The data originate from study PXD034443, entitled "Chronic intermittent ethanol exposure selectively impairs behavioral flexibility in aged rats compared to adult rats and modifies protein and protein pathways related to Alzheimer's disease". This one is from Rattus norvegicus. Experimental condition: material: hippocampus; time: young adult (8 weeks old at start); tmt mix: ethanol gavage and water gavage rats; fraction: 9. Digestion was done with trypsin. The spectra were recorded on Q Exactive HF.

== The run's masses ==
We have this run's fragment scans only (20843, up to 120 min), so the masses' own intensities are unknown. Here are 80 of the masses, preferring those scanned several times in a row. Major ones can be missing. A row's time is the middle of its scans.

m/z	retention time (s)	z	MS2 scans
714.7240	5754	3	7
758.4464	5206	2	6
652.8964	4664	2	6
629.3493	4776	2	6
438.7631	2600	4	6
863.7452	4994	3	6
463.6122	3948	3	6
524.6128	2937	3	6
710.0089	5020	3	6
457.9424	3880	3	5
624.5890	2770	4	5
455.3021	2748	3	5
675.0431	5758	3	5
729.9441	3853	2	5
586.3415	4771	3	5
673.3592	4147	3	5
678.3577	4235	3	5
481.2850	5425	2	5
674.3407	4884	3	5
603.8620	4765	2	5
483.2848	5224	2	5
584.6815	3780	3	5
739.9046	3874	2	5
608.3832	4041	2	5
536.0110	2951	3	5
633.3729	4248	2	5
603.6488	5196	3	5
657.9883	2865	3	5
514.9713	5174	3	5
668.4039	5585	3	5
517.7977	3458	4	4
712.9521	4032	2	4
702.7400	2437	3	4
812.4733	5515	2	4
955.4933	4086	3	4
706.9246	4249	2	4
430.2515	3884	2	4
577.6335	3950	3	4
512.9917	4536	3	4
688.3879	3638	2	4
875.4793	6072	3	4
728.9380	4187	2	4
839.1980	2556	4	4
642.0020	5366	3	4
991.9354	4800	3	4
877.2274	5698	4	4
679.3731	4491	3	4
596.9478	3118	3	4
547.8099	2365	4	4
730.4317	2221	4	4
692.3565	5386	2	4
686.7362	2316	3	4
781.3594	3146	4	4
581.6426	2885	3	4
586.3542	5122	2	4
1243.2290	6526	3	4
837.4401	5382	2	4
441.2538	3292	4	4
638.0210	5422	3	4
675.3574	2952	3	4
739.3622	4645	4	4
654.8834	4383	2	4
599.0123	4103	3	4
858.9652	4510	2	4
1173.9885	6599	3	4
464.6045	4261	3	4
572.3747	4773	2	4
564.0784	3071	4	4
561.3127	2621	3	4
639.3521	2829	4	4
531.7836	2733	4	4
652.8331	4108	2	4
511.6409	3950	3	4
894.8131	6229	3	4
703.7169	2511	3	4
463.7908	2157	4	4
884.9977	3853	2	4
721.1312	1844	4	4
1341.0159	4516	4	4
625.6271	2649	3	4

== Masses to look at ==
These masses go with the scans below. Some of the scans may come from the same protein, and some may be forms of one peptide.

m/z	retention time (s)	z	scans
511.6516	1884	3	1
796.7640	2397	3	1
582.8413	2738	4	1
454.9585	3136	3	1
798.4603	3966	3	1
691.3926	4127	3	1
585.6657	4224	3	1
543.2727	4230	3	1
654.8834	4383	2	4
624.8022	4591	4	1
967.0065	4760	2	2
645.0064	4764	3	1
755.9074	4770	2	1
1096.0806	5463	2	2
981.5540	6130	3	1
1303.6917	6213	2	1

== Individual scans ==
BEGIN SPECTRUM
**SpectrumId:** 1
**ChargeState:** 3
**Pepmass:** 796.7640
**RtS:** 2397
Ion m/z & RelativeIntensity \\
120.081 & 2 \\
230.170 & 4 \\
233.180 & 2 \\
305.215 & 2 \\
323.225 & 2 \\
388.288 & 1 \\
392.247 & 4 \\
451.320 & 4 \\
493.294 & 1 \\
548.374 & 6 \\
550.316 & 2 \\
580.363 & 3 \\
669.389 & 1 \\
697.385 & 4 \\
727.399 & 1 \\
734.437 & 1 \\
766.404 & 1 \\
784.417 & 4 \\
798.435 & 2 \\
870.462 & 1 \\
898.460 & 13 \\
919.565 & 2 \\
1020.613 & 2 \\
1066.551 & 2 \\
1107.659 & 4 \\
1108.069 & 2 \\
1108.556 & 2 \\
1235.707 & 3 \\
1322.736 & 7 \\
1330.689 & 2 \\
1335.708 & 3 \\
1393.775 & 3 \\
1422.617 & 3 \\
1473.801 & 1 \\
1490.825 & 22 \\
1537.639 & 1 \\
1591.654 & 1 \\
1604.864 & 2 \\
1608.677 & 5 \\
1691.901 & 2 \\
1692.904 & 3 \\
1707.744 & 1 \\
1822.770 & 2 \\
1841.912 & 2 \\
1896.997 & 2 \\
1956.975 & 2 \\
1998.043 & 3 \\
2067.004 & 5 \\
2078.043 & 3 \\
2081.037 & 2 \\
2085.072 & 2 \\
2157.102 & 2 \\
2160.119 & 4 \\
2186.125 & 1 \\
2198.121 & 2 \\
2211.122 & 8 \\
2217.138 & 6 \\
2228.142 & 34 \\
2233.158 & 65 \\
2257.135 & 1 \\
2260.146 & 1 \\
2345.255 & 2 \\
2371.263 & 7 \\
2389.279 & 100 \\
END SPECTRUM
Ion assignments:
451.320 y1
548.374 y2
919.565 y5
1020.613 y6
1235.707 y8
1322.736 y9
1393.775 y10
1490.825 y11
1604.864 y12
1691.901 y13
392.247 b1
493.294 b2
550.316 b3
697.385 b4
784.417 b5
898.460 b6
1066.551 b8
1473.801 y11-NH3
766.404 b5-H2O
669.389 a4
870.462 a6
120.081 immonium F
305.215 whole tag
1692.904 y13 M+1
Likeliest peptide: [+304.2071]-STGFSNPASQSTSQRPK[+304.2071]
ID confidence: 99%
Also possible: none
From: Coiled-coil domain containing 28A (Ccdc28a, A0A8I5ZQU5)

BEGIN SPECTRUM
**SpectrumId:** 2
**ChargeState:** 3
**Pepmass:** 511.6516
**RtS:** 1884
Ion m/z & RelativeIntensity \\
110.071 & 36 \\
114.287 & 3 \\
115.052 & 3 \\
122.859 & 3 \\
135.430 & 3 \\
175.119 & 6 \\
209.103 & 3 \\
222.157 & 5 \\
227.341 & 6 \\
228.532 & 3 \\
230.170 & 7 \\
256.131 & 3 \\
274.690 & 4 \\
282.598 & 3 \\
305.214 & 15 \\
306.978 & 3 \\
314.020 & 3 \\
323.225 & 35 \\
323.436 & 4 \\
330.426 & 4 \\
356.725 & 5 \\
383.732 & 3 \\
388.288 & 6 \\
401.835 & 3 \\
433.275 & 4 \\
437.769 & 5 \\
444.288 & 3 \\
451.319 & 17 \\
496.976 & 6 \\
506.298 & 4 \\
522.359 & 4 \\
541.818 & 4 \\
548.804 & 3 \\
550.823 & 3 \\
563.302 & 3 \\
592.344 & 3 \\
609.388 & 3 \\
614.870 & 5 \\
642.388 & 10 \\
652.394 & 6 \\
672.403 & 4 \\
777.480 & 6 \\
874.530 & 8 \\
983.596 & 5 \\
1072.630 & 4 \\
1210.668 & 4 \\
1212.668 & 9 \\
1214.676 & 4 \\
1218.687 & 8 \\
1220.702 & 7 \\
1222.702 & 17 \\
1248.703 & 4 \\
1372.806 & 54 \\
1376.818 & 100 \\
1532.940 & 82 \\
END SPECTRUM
Ion assignments:
451.319 y1
522.359 y2
609.388 y3
777.480 y5
874.530 y6
437.769 y6(2+)
1072.630 y8
506.298 b7(2+)
541.818 b8(2+)
642.388 b3-NH3
1532.940 precursor
305.214 whole tag
Likeliest peptide: [+304.2071]-RPTPPASAK[+304.2071]
ID confidence: 90%
Also possible: none
From: Voltage-dependent L-type calcium channel subunit beta-1 (Cacnb1, P54283)

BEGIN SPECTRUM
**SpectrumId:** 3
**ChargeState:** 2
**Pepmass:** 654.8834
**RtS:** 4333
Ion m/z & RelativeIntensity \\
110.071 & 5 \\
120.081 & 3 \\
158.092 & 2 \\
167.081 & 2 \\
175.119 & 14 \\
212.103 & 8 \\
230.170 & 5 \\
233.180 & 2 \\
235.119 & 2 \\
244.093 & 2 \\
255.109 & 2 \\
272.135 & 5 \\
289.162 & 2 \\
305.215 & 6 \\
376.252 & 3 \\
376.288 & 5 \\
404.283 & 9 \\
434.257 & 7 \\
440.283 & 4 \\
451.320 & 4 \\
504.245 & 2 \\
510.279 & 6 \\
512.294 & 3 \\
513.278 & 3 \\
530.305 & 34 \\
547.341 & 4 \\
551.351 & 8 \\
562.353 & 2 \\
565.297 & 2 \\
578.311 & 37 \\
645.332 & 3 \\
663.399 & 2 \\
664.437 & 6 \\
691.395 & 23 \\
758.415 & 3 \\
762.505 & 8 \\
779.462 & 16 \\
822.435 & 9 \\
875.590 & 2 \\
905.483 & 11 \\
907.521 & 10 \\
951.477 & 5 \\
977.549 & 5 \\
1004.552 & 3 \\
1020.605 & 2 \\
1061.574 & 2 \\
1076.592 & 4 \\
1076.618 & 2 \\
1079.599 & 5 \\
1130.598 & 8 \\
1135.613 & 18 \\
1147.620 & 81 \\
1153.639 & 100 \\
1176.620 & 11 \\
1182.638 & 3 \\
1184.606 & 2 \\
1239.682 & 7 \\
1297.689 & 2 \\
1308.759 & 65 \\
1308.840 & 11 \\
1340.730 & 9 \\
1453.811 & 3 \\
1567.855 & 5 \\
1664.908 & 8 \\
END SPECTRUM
Ion assignments:
175.119 y1
289.162 y2
530.305 y4
645.332 y5
758.415 y6
905.483 y7
404.283 b1
551.351 b2
664.437 b3
779.462 b4
907.521 b5
1020.605 b6
158.092 y1-NH3
272.135 y2-NH3
512.294 y4-H2O
513.278 y4-NH3
376.288 a1
1308.759 precursor
504.245 int. FIDQ
120.081 immonium F
305.215 whole tag
Likeliest peptide: [+304.2071]-VFIDQINR
ID confidence: 99%
Also possible: none
From: Protein O-glucosyltransferase 1 (Poglut1, G3V9D0)

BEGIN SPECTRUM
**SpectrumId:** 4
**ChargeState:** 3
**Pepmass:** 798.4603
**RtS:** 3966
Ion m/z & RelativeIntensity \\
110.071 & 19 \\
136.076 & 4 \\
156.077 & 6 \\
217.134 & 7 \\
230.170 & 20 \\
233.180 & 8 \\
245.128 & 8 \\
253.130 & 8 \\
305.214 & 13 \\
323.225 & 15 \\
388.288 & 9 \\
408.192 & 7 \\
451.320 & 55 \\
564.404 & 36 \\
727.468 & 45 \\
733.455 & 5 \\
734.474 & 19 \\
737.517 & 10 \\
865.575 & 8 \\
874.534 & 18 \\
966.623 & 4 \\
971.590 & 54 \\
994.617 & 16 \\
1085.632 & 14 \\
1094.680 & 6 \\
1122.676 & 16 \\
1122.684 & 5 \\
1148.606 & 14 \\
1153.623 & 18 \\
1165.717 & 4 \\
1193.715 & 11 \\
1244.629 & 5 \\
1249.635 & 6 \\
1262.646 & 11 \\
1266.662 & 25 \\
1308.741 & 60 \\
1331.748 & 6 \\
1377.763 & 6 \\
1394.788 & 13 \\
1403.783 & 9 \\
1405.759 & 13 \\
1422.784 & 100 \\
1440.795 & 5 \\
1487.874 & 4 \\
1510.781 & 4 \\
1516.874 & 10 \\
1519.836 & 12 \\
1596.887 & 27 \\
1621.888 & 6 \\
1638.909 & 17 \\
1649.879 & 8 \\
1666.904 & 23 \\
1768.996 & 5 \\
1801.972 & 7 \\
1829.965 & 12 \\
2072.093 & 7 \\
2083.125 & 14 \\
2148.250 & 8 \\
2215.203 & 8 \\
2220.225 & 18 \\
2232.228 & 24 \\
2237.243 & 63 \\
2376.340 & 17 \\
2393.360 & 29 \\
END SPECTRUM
Ion assignments:
451.320 y1
564.404 y2
727.468 y3
874.534 y4
971.590 y5
1085.632 y6
737.517 b1
865.575 b2
994.617 b3
1122.676 b4
1193.715 b5
1308.741 b6
1422.784 b7
1519.836 b8
1666.904 b9
1829.965 b10
1510.781 y10-H2O
1405.759 b7-NH3
1649.879 b9-NH3
966.623 a3
1094.680 a4
1165.717 a5
1394.788 a7
1638.909 a9
1801.972 a10
2393.360 precursor
217.134 int. PF-CO
245.128 int. PF
408.192 int. PFY
136.076 immonium Y
305.214 whole tag
Likeliest peptide: [+304.2071]-K[+304.2071]QEQAN[+0.9840]NPFYIK[+304.2071]
ID confidence: 98%
Also possible: none
From: AP-3 complex subunit delta-1 (Ap3d1, F7F0K5)

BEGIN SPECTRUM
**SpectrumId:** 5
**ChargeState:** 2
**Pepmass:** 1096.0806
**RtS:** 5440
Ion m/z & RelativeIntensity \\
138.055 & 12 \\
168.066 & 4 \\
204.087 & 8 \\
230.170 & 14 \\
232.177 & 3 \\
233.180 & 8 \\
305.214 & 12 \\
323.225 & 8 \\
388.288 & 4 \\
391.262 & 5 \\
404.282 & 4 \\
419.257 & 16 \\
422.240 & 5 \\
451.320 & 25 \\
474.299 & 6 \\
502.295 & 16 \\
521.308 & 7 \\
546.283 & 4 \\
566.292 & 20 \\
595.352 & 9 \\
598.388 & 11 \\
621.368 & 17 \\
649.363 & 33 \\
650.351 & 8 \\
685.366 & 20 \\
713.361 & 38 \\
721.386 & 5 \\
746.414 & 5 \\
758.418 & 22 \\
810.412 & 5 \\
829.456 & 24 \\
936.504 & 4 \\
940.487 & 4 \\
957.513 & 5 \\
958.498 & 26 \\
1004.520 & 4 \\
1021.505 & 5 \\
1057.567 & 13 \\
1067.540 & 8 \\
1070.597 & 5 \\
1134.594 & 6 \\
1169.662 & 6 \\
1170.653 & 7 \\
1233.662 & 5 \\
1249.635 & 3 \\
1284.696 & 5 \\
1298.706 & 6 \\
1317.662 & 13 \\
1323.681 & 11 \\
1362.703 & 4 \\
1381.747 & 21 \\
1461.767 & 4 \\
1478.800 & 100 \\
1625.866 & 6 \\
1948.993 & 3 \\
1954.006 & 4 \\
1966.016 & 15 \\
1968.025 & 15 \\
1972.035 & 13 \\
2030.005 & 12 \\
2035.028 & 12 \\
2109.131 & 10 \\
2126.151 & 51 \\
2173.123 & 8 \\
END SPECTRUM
Ion assignments:
451.320 y1
598.388 y2
758.418 y3
829.456 y4
958.498 y5
1057.567 y6
1170.653 y7
1284.696 y8
1381.747 y9
1478.800 y10
1625.866 y11
419.257 b1
566.292 b2
713.361 b3
810.412 b4
1021.505 b6
1134.594 b7
1233.662 b8
1362.703 b9
940.487 y5-H2O
1461.767 y10-NH3
502.295 b2-CH4SO
649.363 b3-CH4SO
746.414 b4-CH4SO
957.513 b6-CH4SO
1070.597 b7-CH4SO
1169.662 b8-CH4SO
1298.706 b9-CH4SO
391.262 a1
685.366 a3
422.240 int. PPNL
521.308 int. PPNLV
650.351 int. PPNLVE
305.214 whole tag
Likeliest peptide: [+304.2071]-NM[+15.9949]FPPNLVEAC[+57.0215]FK[+304.2071]
ID confidence: 99%
Also possible: none
From: Excitatory amino acid transporter 1 (Slc1a3, P24942) (or a close relative)

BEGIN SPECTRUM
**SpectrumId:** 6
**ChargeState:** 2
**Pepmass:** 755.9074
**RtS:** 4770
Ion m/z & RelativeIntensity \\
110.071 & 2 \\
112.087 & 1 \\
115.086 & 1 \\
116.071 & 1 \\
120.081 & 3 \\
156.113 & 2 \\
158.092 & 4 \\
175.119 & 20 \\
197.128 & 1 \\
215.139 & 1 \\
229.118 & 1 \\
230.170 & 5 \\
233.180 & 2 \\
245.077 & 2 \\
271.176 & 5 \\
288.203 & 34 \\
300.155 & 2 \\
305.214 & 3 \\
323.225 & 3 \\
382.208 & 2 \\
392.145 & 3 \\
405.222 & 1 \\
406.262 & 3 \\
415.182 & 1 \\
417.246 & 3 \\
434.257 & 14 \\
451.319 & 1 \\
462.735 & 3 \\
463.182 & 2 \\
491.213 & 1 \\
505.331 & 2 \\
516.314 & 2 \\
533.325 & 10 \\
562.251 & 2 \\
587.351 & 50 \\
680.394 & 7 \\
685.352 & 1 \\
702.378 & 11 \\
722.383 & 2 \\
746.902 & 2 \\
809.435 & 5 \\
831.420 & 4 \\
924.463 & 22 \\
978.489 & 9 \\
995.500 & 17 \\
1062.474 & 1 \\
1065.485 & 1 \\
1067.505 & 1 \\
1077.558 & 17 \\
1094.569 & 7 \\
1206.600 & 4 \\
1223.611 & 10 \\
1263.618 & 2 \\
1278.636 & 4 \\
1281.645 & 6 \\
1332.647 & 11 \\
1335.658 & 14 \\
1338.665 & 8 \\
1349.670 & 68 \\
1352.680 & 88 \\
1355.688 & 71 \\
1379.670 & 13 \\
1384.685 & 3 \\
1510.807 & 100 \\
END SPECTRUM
Ion assignments:
175.119 y1
288.203 y2
417.246 y3
516.314 y4
587.351 y5
702.378 y6
831.420 y7
978.489 y8
1077.558 y9
434.257 b1
533.325 b2
680.394 b3
809.435 b4
924.463 b5
995.500 b6
1094.569 b7
1223.611 b8
158.092 y1-NH3
271.176 y2-NH3
685.352 y6-NH3
406.262 a1
505.331 a2
746.902 precursor-H2O(2+)
1510.807 precursor
300.155 int. AVE
392.145 int. FED
415.182 int. EDAV
463.182 int. FEDA
491.213 int. VFED
112.087 immonium R-NH3
120.081 immonium F
305.214 whole tag
Likeliest peptide: [+304.2071]-EVFEDAVEIR
ID confidence: 99%
Also possible: none
From: Nucleolin (Ncl, P13383)

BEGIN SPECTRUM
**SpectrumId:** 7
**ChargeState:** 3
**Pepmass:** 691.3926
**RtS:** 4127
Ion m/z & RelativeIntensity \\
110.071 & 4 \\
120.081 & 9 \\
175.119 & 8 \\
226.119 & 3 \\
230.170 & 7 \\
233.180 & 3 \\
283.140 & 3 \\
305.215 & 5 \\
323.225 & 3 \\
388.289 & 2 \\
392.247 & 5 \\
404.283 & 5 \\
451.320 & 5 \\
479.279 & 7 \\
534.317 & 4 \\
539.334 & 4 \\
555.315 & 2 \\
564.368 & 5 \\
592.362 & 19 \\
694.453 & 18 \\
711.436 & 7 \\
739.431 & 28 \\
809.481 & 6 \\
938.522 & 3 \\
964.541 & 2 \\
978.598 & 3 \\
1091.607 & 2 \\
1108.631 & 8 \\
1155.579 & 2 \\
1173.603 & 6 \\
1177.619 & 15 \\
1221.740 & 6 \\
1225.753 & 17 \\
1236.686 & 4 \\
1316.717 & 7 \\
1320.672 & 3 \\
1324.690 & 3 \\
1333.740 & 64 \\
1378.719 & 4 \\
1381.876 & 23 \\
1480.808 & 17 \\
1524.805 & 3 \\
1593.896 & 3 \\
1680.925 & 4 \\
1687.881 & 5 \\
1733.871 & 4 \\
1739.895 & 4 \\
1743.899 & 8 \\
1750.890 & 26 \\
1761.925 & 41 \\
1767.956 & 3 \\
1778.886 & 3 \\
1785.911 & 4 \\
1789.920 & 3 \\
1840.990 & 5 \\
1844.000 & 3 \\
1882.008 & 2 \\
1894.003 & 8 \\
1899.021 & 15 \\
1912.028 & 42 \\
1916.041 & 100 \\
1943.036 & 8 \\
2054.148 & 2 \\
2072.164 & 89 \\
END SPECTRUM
Ion assignments:
175.119 y1
694.453 y3
809.481 y4
938.522 y5
1108.631 y7
1236.686 y8
1333.740 y9
1480.808 y10
1593.896 y11
1680.925 y12
392.247 b1
479.279 b2
592.362 b3
739.431 b4
964.541 b6
1378.719 b10
1091.607 y7-NH3
1316.717 y9-NH3
564.368 a3
711.436 a4
2072.164 precursor
283.140 int. PQG
120.081 immonium F
305.215 whole tag
Likeliest peptide: [+304.2071]-SSLFPQGLEDSK[+304.2071]R
ID confidence: 99%
Also possible: none
From: Glutamate receptor ionotropic, NMDA 2A (Grin2a, Q00959)

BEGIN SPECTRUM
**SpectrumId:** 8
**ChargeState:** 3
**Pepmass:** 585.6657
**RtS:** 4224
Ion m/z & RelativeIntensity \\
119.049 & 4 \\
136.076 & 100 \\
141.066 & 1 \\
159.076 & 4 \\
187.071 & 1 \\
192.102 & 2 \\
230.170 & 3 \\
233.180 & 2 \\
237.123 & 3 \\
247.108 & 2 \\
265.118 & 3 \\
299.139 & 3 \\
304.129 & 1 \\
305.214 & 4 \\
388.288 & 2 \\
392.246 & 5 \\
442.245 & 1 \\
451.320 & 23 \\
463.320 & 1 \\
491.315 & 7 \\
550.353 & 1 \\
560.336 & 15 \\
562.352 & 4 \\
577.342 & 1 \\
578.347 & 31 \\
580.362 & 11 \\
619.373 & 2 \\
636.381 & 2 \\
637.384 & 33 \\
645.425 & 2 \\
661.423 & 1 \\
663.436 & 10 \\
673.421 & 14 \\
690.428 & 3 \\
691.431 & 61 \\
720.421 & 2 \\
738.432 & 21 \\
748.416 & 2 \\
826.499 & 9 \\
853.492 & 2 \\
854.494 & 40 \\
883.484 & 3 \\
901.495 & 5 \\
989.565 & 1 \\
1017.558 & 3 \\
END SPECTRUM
Ion assignments:
451.320 y1
580.362 y2
637.384 y3
738.432 y4
901.495 y5
392.246 b1
491.315 b2
578.347 b3
691.431 b4
854.494 b5
1017.558 b6
562.352 y2-H2O
619.373 y3-H2O
720.421 y4-H2O
883.484 y5-H2O
442.245 y5-H2O(2+)
560.336 b3-H2O
673.421 b4-H2O
463.320 a2
550.353 a3
663.436 a4
826.499 a5
989.565 a6
141.066 int. TG-H2O
159.076 int. TG
187.071 int. GE
237.123 int. YT-CO
247.108 int. YT-H2O
265.118 int. YT
136.076 immonium Y
305.214 whole tag
Likeliest peptide: [+304.2071]-SVSLYYTGEK[+304.2071]
ID confidence: 99%
Also possible: none
From: Nucleolin (Ncl, P13383)

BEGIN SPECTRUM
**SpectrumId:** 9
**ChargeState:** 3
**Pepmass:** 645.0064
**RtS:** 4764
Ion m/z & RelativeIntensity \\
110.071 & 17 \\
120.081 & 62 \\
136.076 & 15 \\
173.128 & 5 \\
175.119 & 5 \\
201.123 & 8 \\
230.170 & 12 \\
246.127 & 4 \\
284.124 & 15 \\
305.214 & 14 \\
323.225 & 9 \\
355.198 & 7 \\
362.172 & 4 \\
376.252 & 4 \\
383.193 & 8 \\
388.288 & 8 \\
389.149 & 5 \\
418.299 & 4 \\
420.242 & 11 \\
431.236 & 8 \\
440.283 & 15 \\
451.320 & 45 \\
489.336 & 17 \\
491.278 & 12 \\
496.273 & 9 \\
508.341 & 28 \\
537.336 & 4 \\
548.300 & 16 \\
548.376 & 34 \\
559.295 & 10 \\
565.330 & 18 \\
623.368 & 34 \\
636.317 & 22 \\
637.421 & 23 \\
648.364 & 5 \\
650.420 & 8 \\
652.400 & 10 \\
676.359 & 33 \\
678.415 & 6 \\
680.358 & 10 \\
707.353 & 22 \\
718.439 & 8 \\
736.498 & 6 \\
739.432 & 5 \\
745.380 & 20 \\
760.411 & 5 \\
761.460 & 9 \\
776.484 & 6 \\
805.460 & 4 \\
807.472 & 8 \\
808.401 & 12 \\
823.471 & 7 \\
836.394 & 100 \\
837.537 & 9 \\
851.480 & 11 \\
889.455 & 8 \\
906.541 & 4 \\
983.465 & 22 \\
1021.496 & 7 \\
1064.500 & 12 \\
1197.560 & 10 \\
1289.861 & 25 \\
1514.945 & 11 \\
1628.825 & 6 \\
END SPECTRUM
Ion assignments:
451.320 y1
508.341 y2
623.368 y3
851.480 y5
420.242 b1
636.317 b3
707.353 b4
836.394 b5
983.465 b6
1197.560 b8
718.439 y4-H2O
808.401 a5
362.172 int. FVD
120.081 immonium F
305.214 whole tag
Likeliest peptide: [+304.2071]-DTDAEFVDIDGK[+304.2071]
ID confidence: 99%
Also possible: none
From: Leucine-rich repeat LGI family, member 2 (Lgi2, B5DF14)

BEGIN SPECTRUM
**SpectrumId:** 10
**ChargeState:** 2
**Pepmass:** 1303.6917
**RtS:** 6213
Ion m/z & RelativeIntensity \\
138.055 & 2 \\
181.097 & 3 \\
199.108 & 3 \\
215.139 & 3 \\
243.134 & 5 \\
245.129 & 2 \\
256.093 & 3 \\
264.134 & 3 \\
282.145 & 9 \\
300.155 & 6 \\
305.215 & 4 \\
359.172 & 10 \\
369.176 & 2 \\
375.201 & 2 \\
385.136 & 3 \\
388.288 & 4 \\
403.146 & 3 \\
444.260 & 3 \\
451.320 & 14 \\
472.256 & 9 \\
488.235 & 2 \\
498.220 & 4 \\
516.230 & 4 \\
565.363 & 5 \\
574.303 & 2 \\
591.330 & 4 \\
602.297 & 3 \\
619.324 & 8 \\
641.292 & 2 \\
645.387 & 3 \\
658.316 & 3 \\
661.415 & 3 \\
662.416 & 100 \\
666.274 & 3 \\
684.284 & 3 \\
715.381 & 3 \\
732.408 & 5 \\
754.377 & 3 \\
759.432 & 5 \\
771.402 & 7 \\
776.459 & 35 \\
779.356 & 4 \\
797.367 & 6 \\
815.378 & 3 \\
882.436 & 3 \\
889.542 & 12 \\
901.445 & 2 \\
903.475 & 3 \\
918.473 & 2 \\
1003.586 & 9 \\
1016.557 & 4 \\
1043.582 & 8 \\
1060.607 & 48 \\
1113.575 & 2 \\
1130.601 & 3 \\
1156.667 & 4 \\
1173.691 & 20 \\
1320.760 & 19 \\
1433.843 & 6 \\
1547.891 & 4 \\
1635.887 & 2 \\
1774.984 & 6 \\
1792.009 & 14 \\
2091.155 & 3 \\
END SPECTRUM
Ion assignments:
451.320 y1
565.363 y2
662.416 y3
776.459 y4
889.542 y5
1003.586 y6
1060.607 y7
1173.691 y8
1320.760 y9
1433.843 y10
1547.891 y11
1792.009 y13
2091.155 y16
243.134 b2
300.155 b3
516.230 b5
815.378 b8
645.387 y3-NH3
759.432 y4-NH3
1043.582 y7-NH3
1156.667 y8-NH3
1774.984 y13-NH3
282.145 b3-H2O
369.176 b4-H2O
498.220 b5-H2O
797.367 b8-H2O
215.139 a2
488.235 a5
181.097 int. PT-H2O
199.108 int. PT
245.129 int. PF
359.172 int. PFN
375.201 int. FNL
403.146 int. EGSE
472.256 int. PFNL
619.324 int. PFNLF
658.316 int. PTTPFN
732.408 int. PFNLFI
305.215 whole tag
Likeliest peptide: IEGSEPTTPFNLFIGNLNPNK[+304.2071]
ID confidence: 99%
Also possible: none
From: Nucleolin (Ncl, P13383)

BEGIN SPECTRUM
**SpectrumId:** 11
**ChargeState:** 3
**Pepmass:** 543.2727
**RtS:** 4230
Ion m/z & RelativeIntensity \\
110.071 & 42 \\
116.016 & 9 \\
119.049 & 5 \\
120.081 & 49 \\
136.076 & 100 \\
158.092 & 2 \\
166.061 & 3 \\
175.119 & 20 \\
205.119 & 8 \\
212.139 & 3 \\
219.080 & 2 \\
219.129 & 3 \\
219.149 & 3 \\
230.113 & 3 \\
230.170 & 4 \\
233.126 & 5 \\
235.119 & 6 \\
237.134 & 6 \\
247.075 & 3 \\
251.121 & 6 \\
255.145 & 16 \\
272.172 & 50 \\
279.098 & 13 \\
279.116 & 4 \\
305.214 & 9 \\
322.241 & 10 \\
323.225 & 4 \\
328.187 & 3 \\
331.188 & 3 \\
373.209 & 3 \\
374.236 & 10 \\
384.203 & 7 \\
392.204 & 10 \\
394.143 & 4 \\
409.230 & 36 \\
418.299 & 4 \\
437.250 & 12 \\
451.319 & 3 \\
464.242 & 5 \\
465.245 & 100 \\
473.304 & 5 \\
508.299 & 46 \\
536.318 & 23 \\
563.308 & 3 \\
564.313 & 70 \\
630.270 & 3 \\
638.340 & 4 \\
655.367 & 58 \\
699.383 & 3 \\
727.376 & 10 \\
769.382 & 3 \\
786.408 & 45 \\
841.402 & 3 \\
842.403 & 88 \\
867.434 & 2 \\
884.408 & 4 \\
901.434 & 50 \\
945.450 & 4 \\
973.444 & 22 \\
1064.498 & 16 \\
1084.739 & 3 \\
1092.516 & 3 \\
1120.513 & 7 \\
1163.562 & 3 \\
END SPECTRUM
Ion assignments:
175.119 y1
272.172 y2
409.230 y3
205.119 y3(2+)
508.299 y4
655.367 y5
328.187 y5(2+)
786.408 y6
901.434 y7
1064.498 y8
1163.562 y9
465.245 b1
564.313 b2
727.376 b3
842.403 b4
973.444 b5
1120.513 b6
158.092 y1-NH3
255.145 y2-NH3
392.204 y3-NH3
638.340 y5-NH3
769.382 y6-NH3
884.408 y7-NH3
437.250 a1
536.318 a2
699.383 a3
945.450 a5
1092.516 a6
219.080 int. DM-CO
235.119 int. HP
237.134 int. VH
247.075 int. DM
251.121 int. MF-CO
279.098 int. YD
279.116 int. MF
384.203 int. FVH
394.143 int. DMF
110.071 immonium H
120.081 immonium F
136.076 immonium Y
305.214 whole tag
Likeliest peptide: [+304.2071]-C[+57.0215]VYDMFVHPR
ID confidence: 99%
Also possible: none
From: Histone-lysine N-methyltransferase SETD7 (Setd7, A0A8I6A0F7)

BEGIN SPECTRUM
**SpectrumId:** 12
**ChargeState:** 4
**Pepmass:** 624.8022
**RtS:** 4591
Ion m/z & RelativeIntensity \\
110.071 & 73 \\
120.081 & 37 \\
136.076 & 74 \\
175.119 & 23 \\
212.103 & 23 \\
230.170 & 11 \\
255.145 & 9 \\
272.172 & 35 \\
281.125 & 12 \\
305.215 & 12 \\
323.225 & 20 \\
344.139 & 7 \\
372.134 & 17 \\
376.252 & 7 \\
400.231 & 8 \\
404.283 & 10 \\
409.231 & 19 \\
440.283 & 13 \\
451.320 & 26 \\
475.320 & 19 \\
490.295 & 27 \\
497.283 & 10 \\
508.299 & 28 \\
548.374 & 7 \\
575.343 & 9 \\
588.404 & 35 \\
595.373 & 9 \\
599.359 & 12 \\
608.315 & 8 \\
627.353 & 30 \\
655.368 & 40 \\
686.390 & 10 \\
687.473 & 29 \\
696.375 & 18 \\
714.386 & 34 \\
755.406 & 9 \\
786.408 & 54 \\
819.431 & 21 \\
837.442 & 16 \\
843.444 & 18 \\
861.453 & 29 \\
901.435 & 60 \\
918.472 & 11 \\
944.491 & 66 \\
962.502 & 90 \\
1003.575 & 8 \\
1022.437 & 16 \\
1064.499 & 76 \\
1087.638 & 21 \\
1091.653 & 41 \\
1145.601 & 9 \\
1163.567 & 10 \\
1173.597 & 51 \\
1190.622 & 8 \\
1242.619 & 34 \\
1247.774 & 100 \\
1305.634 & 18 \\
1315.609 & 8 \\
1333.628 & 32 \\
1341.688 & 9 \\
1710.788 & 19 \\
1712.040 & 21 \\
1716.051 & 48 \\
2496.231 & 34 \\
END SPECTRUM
Compared with scan 11, this peptide measures about 868.38 Da heavier. The peaks in common include scan 11's y2, y3, y4, y5, y6, y7, y8 and y9. Moved by the same mass: that scan's b1 to 1333.628 (b9 here), b4 to 1710.788 (b12 here).
Ion assignments:
175.119 y1
272.172 y2
409.231 y3
508.299 y4
655.368 y5
786.408 y6
901.435 y7
1064.499 y8
1163.567 y9
376.252 b1
490.295 b2
627.353 b3
714.386 b4
861.453 b5
962.502 b6
1173.597 b8
1333.628 b9
1710.788 b12
255.145 y2-NH3
696.375 b4-H2O
843.444 b5-H2O
944.491 b6-H2O
1315.609 b9-H2O
599.359 a3
686.390 a4
1145.601 a8
1305.634 a9
212.103 int. PN
372.134 int. PNC[+57.0215]
110.071 immonium H
120.081 immonium F
136.076 immonium Y
305.215 whole tag
Likeliest peptide: [+304.2071]-ANHSFTPNC[+57.0215]VYDMFVHPR
ID confidence: 99%
Also possible: none
From: Histone-lysine N-methyltransferase SETD7 (Setd7, A0A8I6A0F7)

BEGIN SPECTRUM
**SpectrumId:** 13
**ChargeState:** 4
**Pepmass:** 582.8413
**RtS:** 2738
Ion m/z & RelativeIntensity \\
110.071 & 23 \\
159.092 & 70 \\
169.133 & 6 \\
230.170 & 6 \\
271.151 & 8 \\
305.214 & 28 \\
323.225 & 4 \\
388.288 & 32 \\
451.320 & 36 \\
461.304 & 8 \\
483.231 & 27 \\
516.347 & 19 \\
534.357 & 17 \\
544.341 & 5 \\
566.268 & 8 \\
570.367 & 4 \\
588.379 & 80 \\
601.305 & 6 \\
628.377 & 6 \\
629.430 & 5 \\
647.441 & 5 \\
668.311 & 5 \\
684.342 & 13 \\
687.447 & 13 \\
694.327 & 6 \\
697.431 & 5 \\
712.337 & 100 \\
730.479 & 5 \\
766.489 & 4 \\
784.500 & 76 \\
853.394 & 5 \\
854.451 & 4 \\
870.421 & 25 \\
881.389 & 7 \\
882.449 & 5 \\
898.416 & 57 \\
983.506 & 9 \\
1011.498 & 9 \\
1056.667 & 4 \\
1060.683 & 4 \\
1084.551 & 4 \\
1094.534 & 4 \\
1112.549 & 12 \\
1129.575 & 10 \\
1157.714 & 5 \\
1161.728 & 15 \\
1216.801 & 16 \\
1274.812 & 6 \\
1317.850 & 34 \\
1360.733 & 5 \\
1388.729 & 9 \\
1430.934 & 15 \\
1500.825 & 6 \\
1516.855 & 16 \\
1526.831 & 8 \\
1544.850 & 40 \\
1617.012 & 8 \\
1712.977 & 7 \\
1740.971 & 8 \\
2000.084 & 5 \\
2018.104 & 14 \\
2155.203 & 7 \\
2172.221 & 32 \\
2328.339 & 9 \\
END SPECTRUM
Ion assignments:
451.320 y1
588.379 y2
687.447 y3
784.500 y4
1216.801 y5
1317.850 y6
1430.934 y7
1617.012 y8
271.151 b2
483.231 b4
712.337 b6
898.416 b7
1011.498 b8
1112.549 b9
1544.850 b10
1740.971 b12
570.367 y2-H2O
766.489 y4-H2O
2155.203 y13-NH3
566.268 b5-H2O
694.327 b6-H2O
881.389 b7-NH3
1094.534 b9-H2O
1526.831 b10-H2O
684.342 a6
870.421 a7
983.506 a8
1084.551 a9
1516.855 a10
1712.977 a12
2328.339 precursor
516.347 int. TK[+304.2071]-H2O
534.357 int. TK[+304.2071]
629.430 int. K[+304.2071]PV
647.441 int. ITK[+304.2071]
730.479 int. TK[+304.2071]PV
110.071 immonium H
159.092 immonium W
305.214 whole tag
Likeliest peptide: RNPDTQWITK[+304.2071]PVHK[+304.2071]
ID confidence: 99%
Also possible: none
From: Large ribosomal subunit protein eL15 (Rpl15, P61314)

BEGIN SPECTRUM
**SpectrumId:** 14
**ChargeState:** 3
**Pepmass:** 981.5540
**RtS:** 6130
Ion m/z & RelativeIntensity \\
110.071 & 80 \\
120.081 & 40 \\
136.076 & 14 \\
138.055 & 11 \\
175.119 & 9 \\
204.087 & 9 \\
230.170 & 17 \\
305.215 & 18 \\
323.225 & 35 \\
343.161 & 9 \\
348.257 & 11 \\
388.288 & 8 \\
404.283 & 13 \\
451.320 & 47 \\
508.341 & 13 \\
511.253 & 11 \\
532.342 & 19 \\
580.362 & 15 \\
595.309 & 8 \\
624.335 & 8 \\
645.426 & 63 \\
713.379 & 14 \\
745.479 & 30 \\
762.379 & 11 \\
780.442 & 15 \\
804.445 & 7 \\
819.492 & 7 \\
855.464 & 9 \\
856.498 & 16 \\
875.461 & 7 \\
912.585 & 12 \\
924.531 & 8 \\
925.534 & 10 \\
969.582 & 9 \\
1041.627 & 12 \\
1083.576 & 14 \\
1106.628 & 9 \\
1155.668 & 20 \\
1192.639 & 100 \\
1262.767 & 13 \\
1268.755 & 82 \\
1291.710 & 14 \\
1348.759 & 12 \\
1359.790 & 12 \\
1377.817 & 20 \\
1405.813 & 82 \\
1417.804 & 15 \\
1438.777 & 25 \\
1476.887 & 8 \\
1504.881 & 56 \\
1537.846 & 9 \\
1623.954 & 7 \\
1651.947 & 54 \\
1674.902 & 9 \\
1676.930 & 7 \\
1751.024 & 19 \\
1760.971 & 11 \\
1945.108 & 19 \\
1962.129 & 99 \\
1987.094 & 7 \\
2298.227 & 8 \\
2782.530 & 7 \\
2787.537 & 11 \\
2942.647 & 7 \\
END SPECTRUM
Ion assignments:
451.320 y1
580.362 y2
780.442 y4
1192.639 y8
1291.710 y9
1438.777 y10
1537.846 y11
1674.902 y12
2298.227 y18
804.445 y19(3+)
404.283 b1
532.342 b2
645.426 b3
912.585 b6
1041.627 b7
1155.668 b8
1268.755 b9
1405.813 b10
1504.881 b11
1651.947 b12
1751.024 b13
924.531 b14(2+)
1377.817 a10
1476.887 a11
1623.954 a12
2942.647 precursor
511.253 int. PGLEN
624.335 int. PGLENL
110.071 immonium H
120.081 immonium F
305.215 whole tag
Likeliest peptide: [+304.2071]-VQIPGLENLHVFVPDSLAEEK[+304.2071]
ID confidence: 99%
Also possible: none
From: Mitogen-activated protein kinase kinase kinase 4 (Map3k4, A0A8I5ZUS1)

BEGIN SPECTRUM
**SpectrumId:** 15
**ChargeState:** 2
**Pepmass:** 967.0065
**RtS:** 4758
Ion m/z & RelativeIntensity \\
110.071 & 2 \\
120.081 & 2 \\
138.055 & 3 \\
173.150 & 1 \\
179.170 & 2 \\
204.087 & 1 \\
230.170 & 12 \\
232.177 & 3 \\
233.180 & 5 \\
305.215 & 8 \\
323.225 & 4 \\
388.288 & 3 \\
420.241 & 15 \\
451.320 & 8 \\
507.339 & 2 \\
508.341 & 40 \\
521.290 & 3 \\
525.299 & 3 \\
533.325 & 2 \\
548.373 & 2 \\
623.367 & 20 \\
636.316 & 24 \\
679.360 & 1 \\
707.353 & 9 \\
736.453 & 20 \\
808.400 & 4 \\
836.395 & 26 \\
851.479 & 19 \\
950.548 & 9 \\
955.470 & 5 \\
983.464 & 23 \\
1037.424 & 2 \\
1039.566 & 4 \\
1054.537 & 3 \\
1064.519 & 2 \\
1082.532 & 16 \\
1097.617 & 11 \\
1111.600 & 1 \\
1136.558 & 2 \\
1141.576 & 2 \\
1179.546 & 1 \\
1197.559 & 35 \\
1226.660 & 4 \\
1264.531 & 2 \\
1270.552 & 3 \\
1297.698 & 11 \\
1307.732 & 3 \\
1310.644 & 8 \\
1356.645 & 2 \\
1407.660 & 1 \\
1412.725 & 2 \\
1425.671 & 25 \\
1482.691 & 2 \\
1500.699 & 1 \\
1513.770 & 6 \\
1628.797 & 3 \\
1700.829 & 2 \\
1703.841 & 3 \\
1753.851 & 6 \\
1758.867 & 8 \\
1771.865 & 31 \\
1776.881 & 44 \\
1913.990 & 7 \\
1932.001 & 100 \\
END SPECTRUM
Same neutral mass as scan 9, in a different charge state and at about the same time. Shared peaks include that scan's b4, b5, b6, b8, y1, y2, y3 and y5.
Ion assignments:
451.320 y1
508.341 y2
623.367 y3
736.453 y4
851.479 y5
950.548 y6
1097.617 y7
1226.660 y8
1297.698 y9
1412.725 y10
1513.770 y11
420.241 b1
521.290 b2
636.316 b3
707.353 b4
836.395 b5
983.464 b6
1082.532 b7
1197.559 b8
1310.644 b9
1425.671 b10
1482.691 b11
1064.519 b7-H2O
1179.546 b8-H2O
1407.660 b10-H2O
679.360 a4
808.400 a5
955.470 a6
1054.537 a7
120.081 immonium F
305.215 whole tag
Likeliest peptide: [+304.2071]-DTDAEFVDIDGK[+304.2071]
ID confidence: 99%
Also possible: none
From: Leucine-rich repeat LGI family, member 2 (Lgi2, B5DF14)

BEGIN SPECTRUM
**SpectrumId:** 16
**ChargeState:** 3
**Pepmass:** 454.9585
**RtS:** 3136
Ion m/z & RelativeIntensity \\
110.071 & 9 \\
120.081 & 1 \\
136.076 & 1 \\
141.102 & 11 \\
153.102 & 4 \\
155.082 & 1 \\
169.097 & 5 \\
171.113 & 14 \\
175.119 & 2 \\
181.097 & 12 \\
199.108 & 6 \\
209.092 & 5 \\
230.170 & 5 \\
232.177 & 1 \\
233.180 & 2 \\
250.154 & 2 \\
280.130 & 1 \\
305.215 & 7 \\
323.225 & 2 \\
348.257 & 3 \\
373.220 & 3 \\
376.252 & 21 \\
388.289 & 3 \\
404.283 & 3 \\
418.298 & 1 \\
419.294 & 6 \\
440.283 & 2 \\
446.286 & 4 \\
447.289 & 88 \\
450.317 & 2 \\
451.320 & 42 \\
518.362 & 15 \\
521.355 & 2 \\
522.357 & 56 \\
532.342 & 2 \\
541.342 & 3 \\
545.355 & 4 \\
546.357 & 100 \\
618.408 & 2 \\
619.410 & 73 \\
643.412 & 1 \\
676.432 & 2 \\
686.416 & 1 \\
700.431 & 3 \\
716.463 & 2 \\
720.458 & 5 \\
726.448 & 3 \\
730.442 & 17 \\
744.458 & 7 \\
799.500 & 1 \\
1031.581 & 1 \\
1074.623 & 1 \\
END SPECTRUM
Ion assignments:
451.320 y1
522.357 y2
619.410 y3
720.458 y4
376.252 b1
447.289 b2
546.357 b3
643.412 b4
744.458 b5
799.500 y5-H2O
726.448 b5-H2O
348.257 a1
419.294 a2
518.362 a3
716.463 a5
141.102 int. PA-CO
169.097 int. PA
171.113 int. AV
181.097 int. PT-H2O
199.108 int. PT
305.215 whole tag
Likeliest peptide: [+304.2071]-AAVPTPAK[+304.2071]
ID confidence: 99%
Also possible: none
From: Nucleolin (Ncl, P13383)

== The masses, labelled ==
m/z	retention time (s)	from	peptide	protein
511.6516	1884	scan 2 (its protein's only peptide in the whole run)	[+304.2071]-RPTPPASAK[+304.2071]	Cacnb1 (rests on one peptide)
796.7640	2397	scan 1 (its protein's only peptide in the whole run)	[+304.2071]-STGFSNPASQSTSQRPK[+304.2071]	Ccdc28a (rests on one peptide)
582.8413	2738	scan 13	RNPDTQWITK[+304.2071]PVHK[+304.2071]	Rpl15
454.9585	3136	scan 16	[+304.2071]-AAVPTPAK[+304.2071]	Ncl
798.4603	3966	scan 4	[+304.2071]-K[+304.2071]QEQAN[+0.9840]NPFYIK[+304.2071]	Ap3d1
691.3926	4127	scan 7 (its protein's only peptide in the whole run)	[+304.2071]-SSLFPQGLEDSK[+304.2071]R	Grin2a (rests on one peptide)
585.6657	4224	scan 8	[+304.2071]-SVSLYYTGEK[+304.2071]	Ncl
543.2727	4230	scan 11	[+304.2071]-C[+57.0215]VYDMFVHPR	Setd7
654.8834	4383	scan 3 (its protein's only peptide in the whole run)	[+304.2071]-VFIDQINR	Poglut1 (rests on one peptide)
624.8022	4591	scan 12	[+304.2071]-ANHSFTPNC[+57.0215]VYDMFVHPR	Setd7
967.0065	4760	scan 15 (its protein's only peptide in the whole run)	[+304.2071]-DTDAEFVDIDGK[+304.2071]	Lgi2 (rests on one peptide)
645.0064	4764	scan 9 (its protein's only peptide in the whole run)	[+304.2071]-DTDAEFVDIDGK[+304.2071]	Lgi2 (rests on one peptide)
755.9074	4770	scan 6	[+304.2071]-EVFEDAVEIR	Ncl
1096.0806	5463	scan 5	[+304.2071]-NM[+15.9949]FPPNLVEAC[+57.0215]FK[+304.2071]	Slc1a3 (or a close relative)
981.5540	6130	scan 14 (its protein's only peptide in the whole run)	[+304.2071]-VQIPGLENLHVFVPDSLAEEK[+304.2071]	Map3k4 (rests on one peptide)
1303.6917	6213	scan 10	IEGSEPTTPFNLFIGNLNPNK[+304.2071]	Ncl

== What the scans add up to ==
- Scans 6, 8, 10 and 16: 4 peptides of Nucleolin (Ncl, P13383). These scans cover residues 72-79, 302-322, 415-424 and 462-471 of its 713 residues.
- Scans 11 and 12: 2 peptides of Histone-lysine N-methyltransferase SETD7 (Setd7, A0A8I6A0F7). These scans cover residues 296-313 of its 367 residues.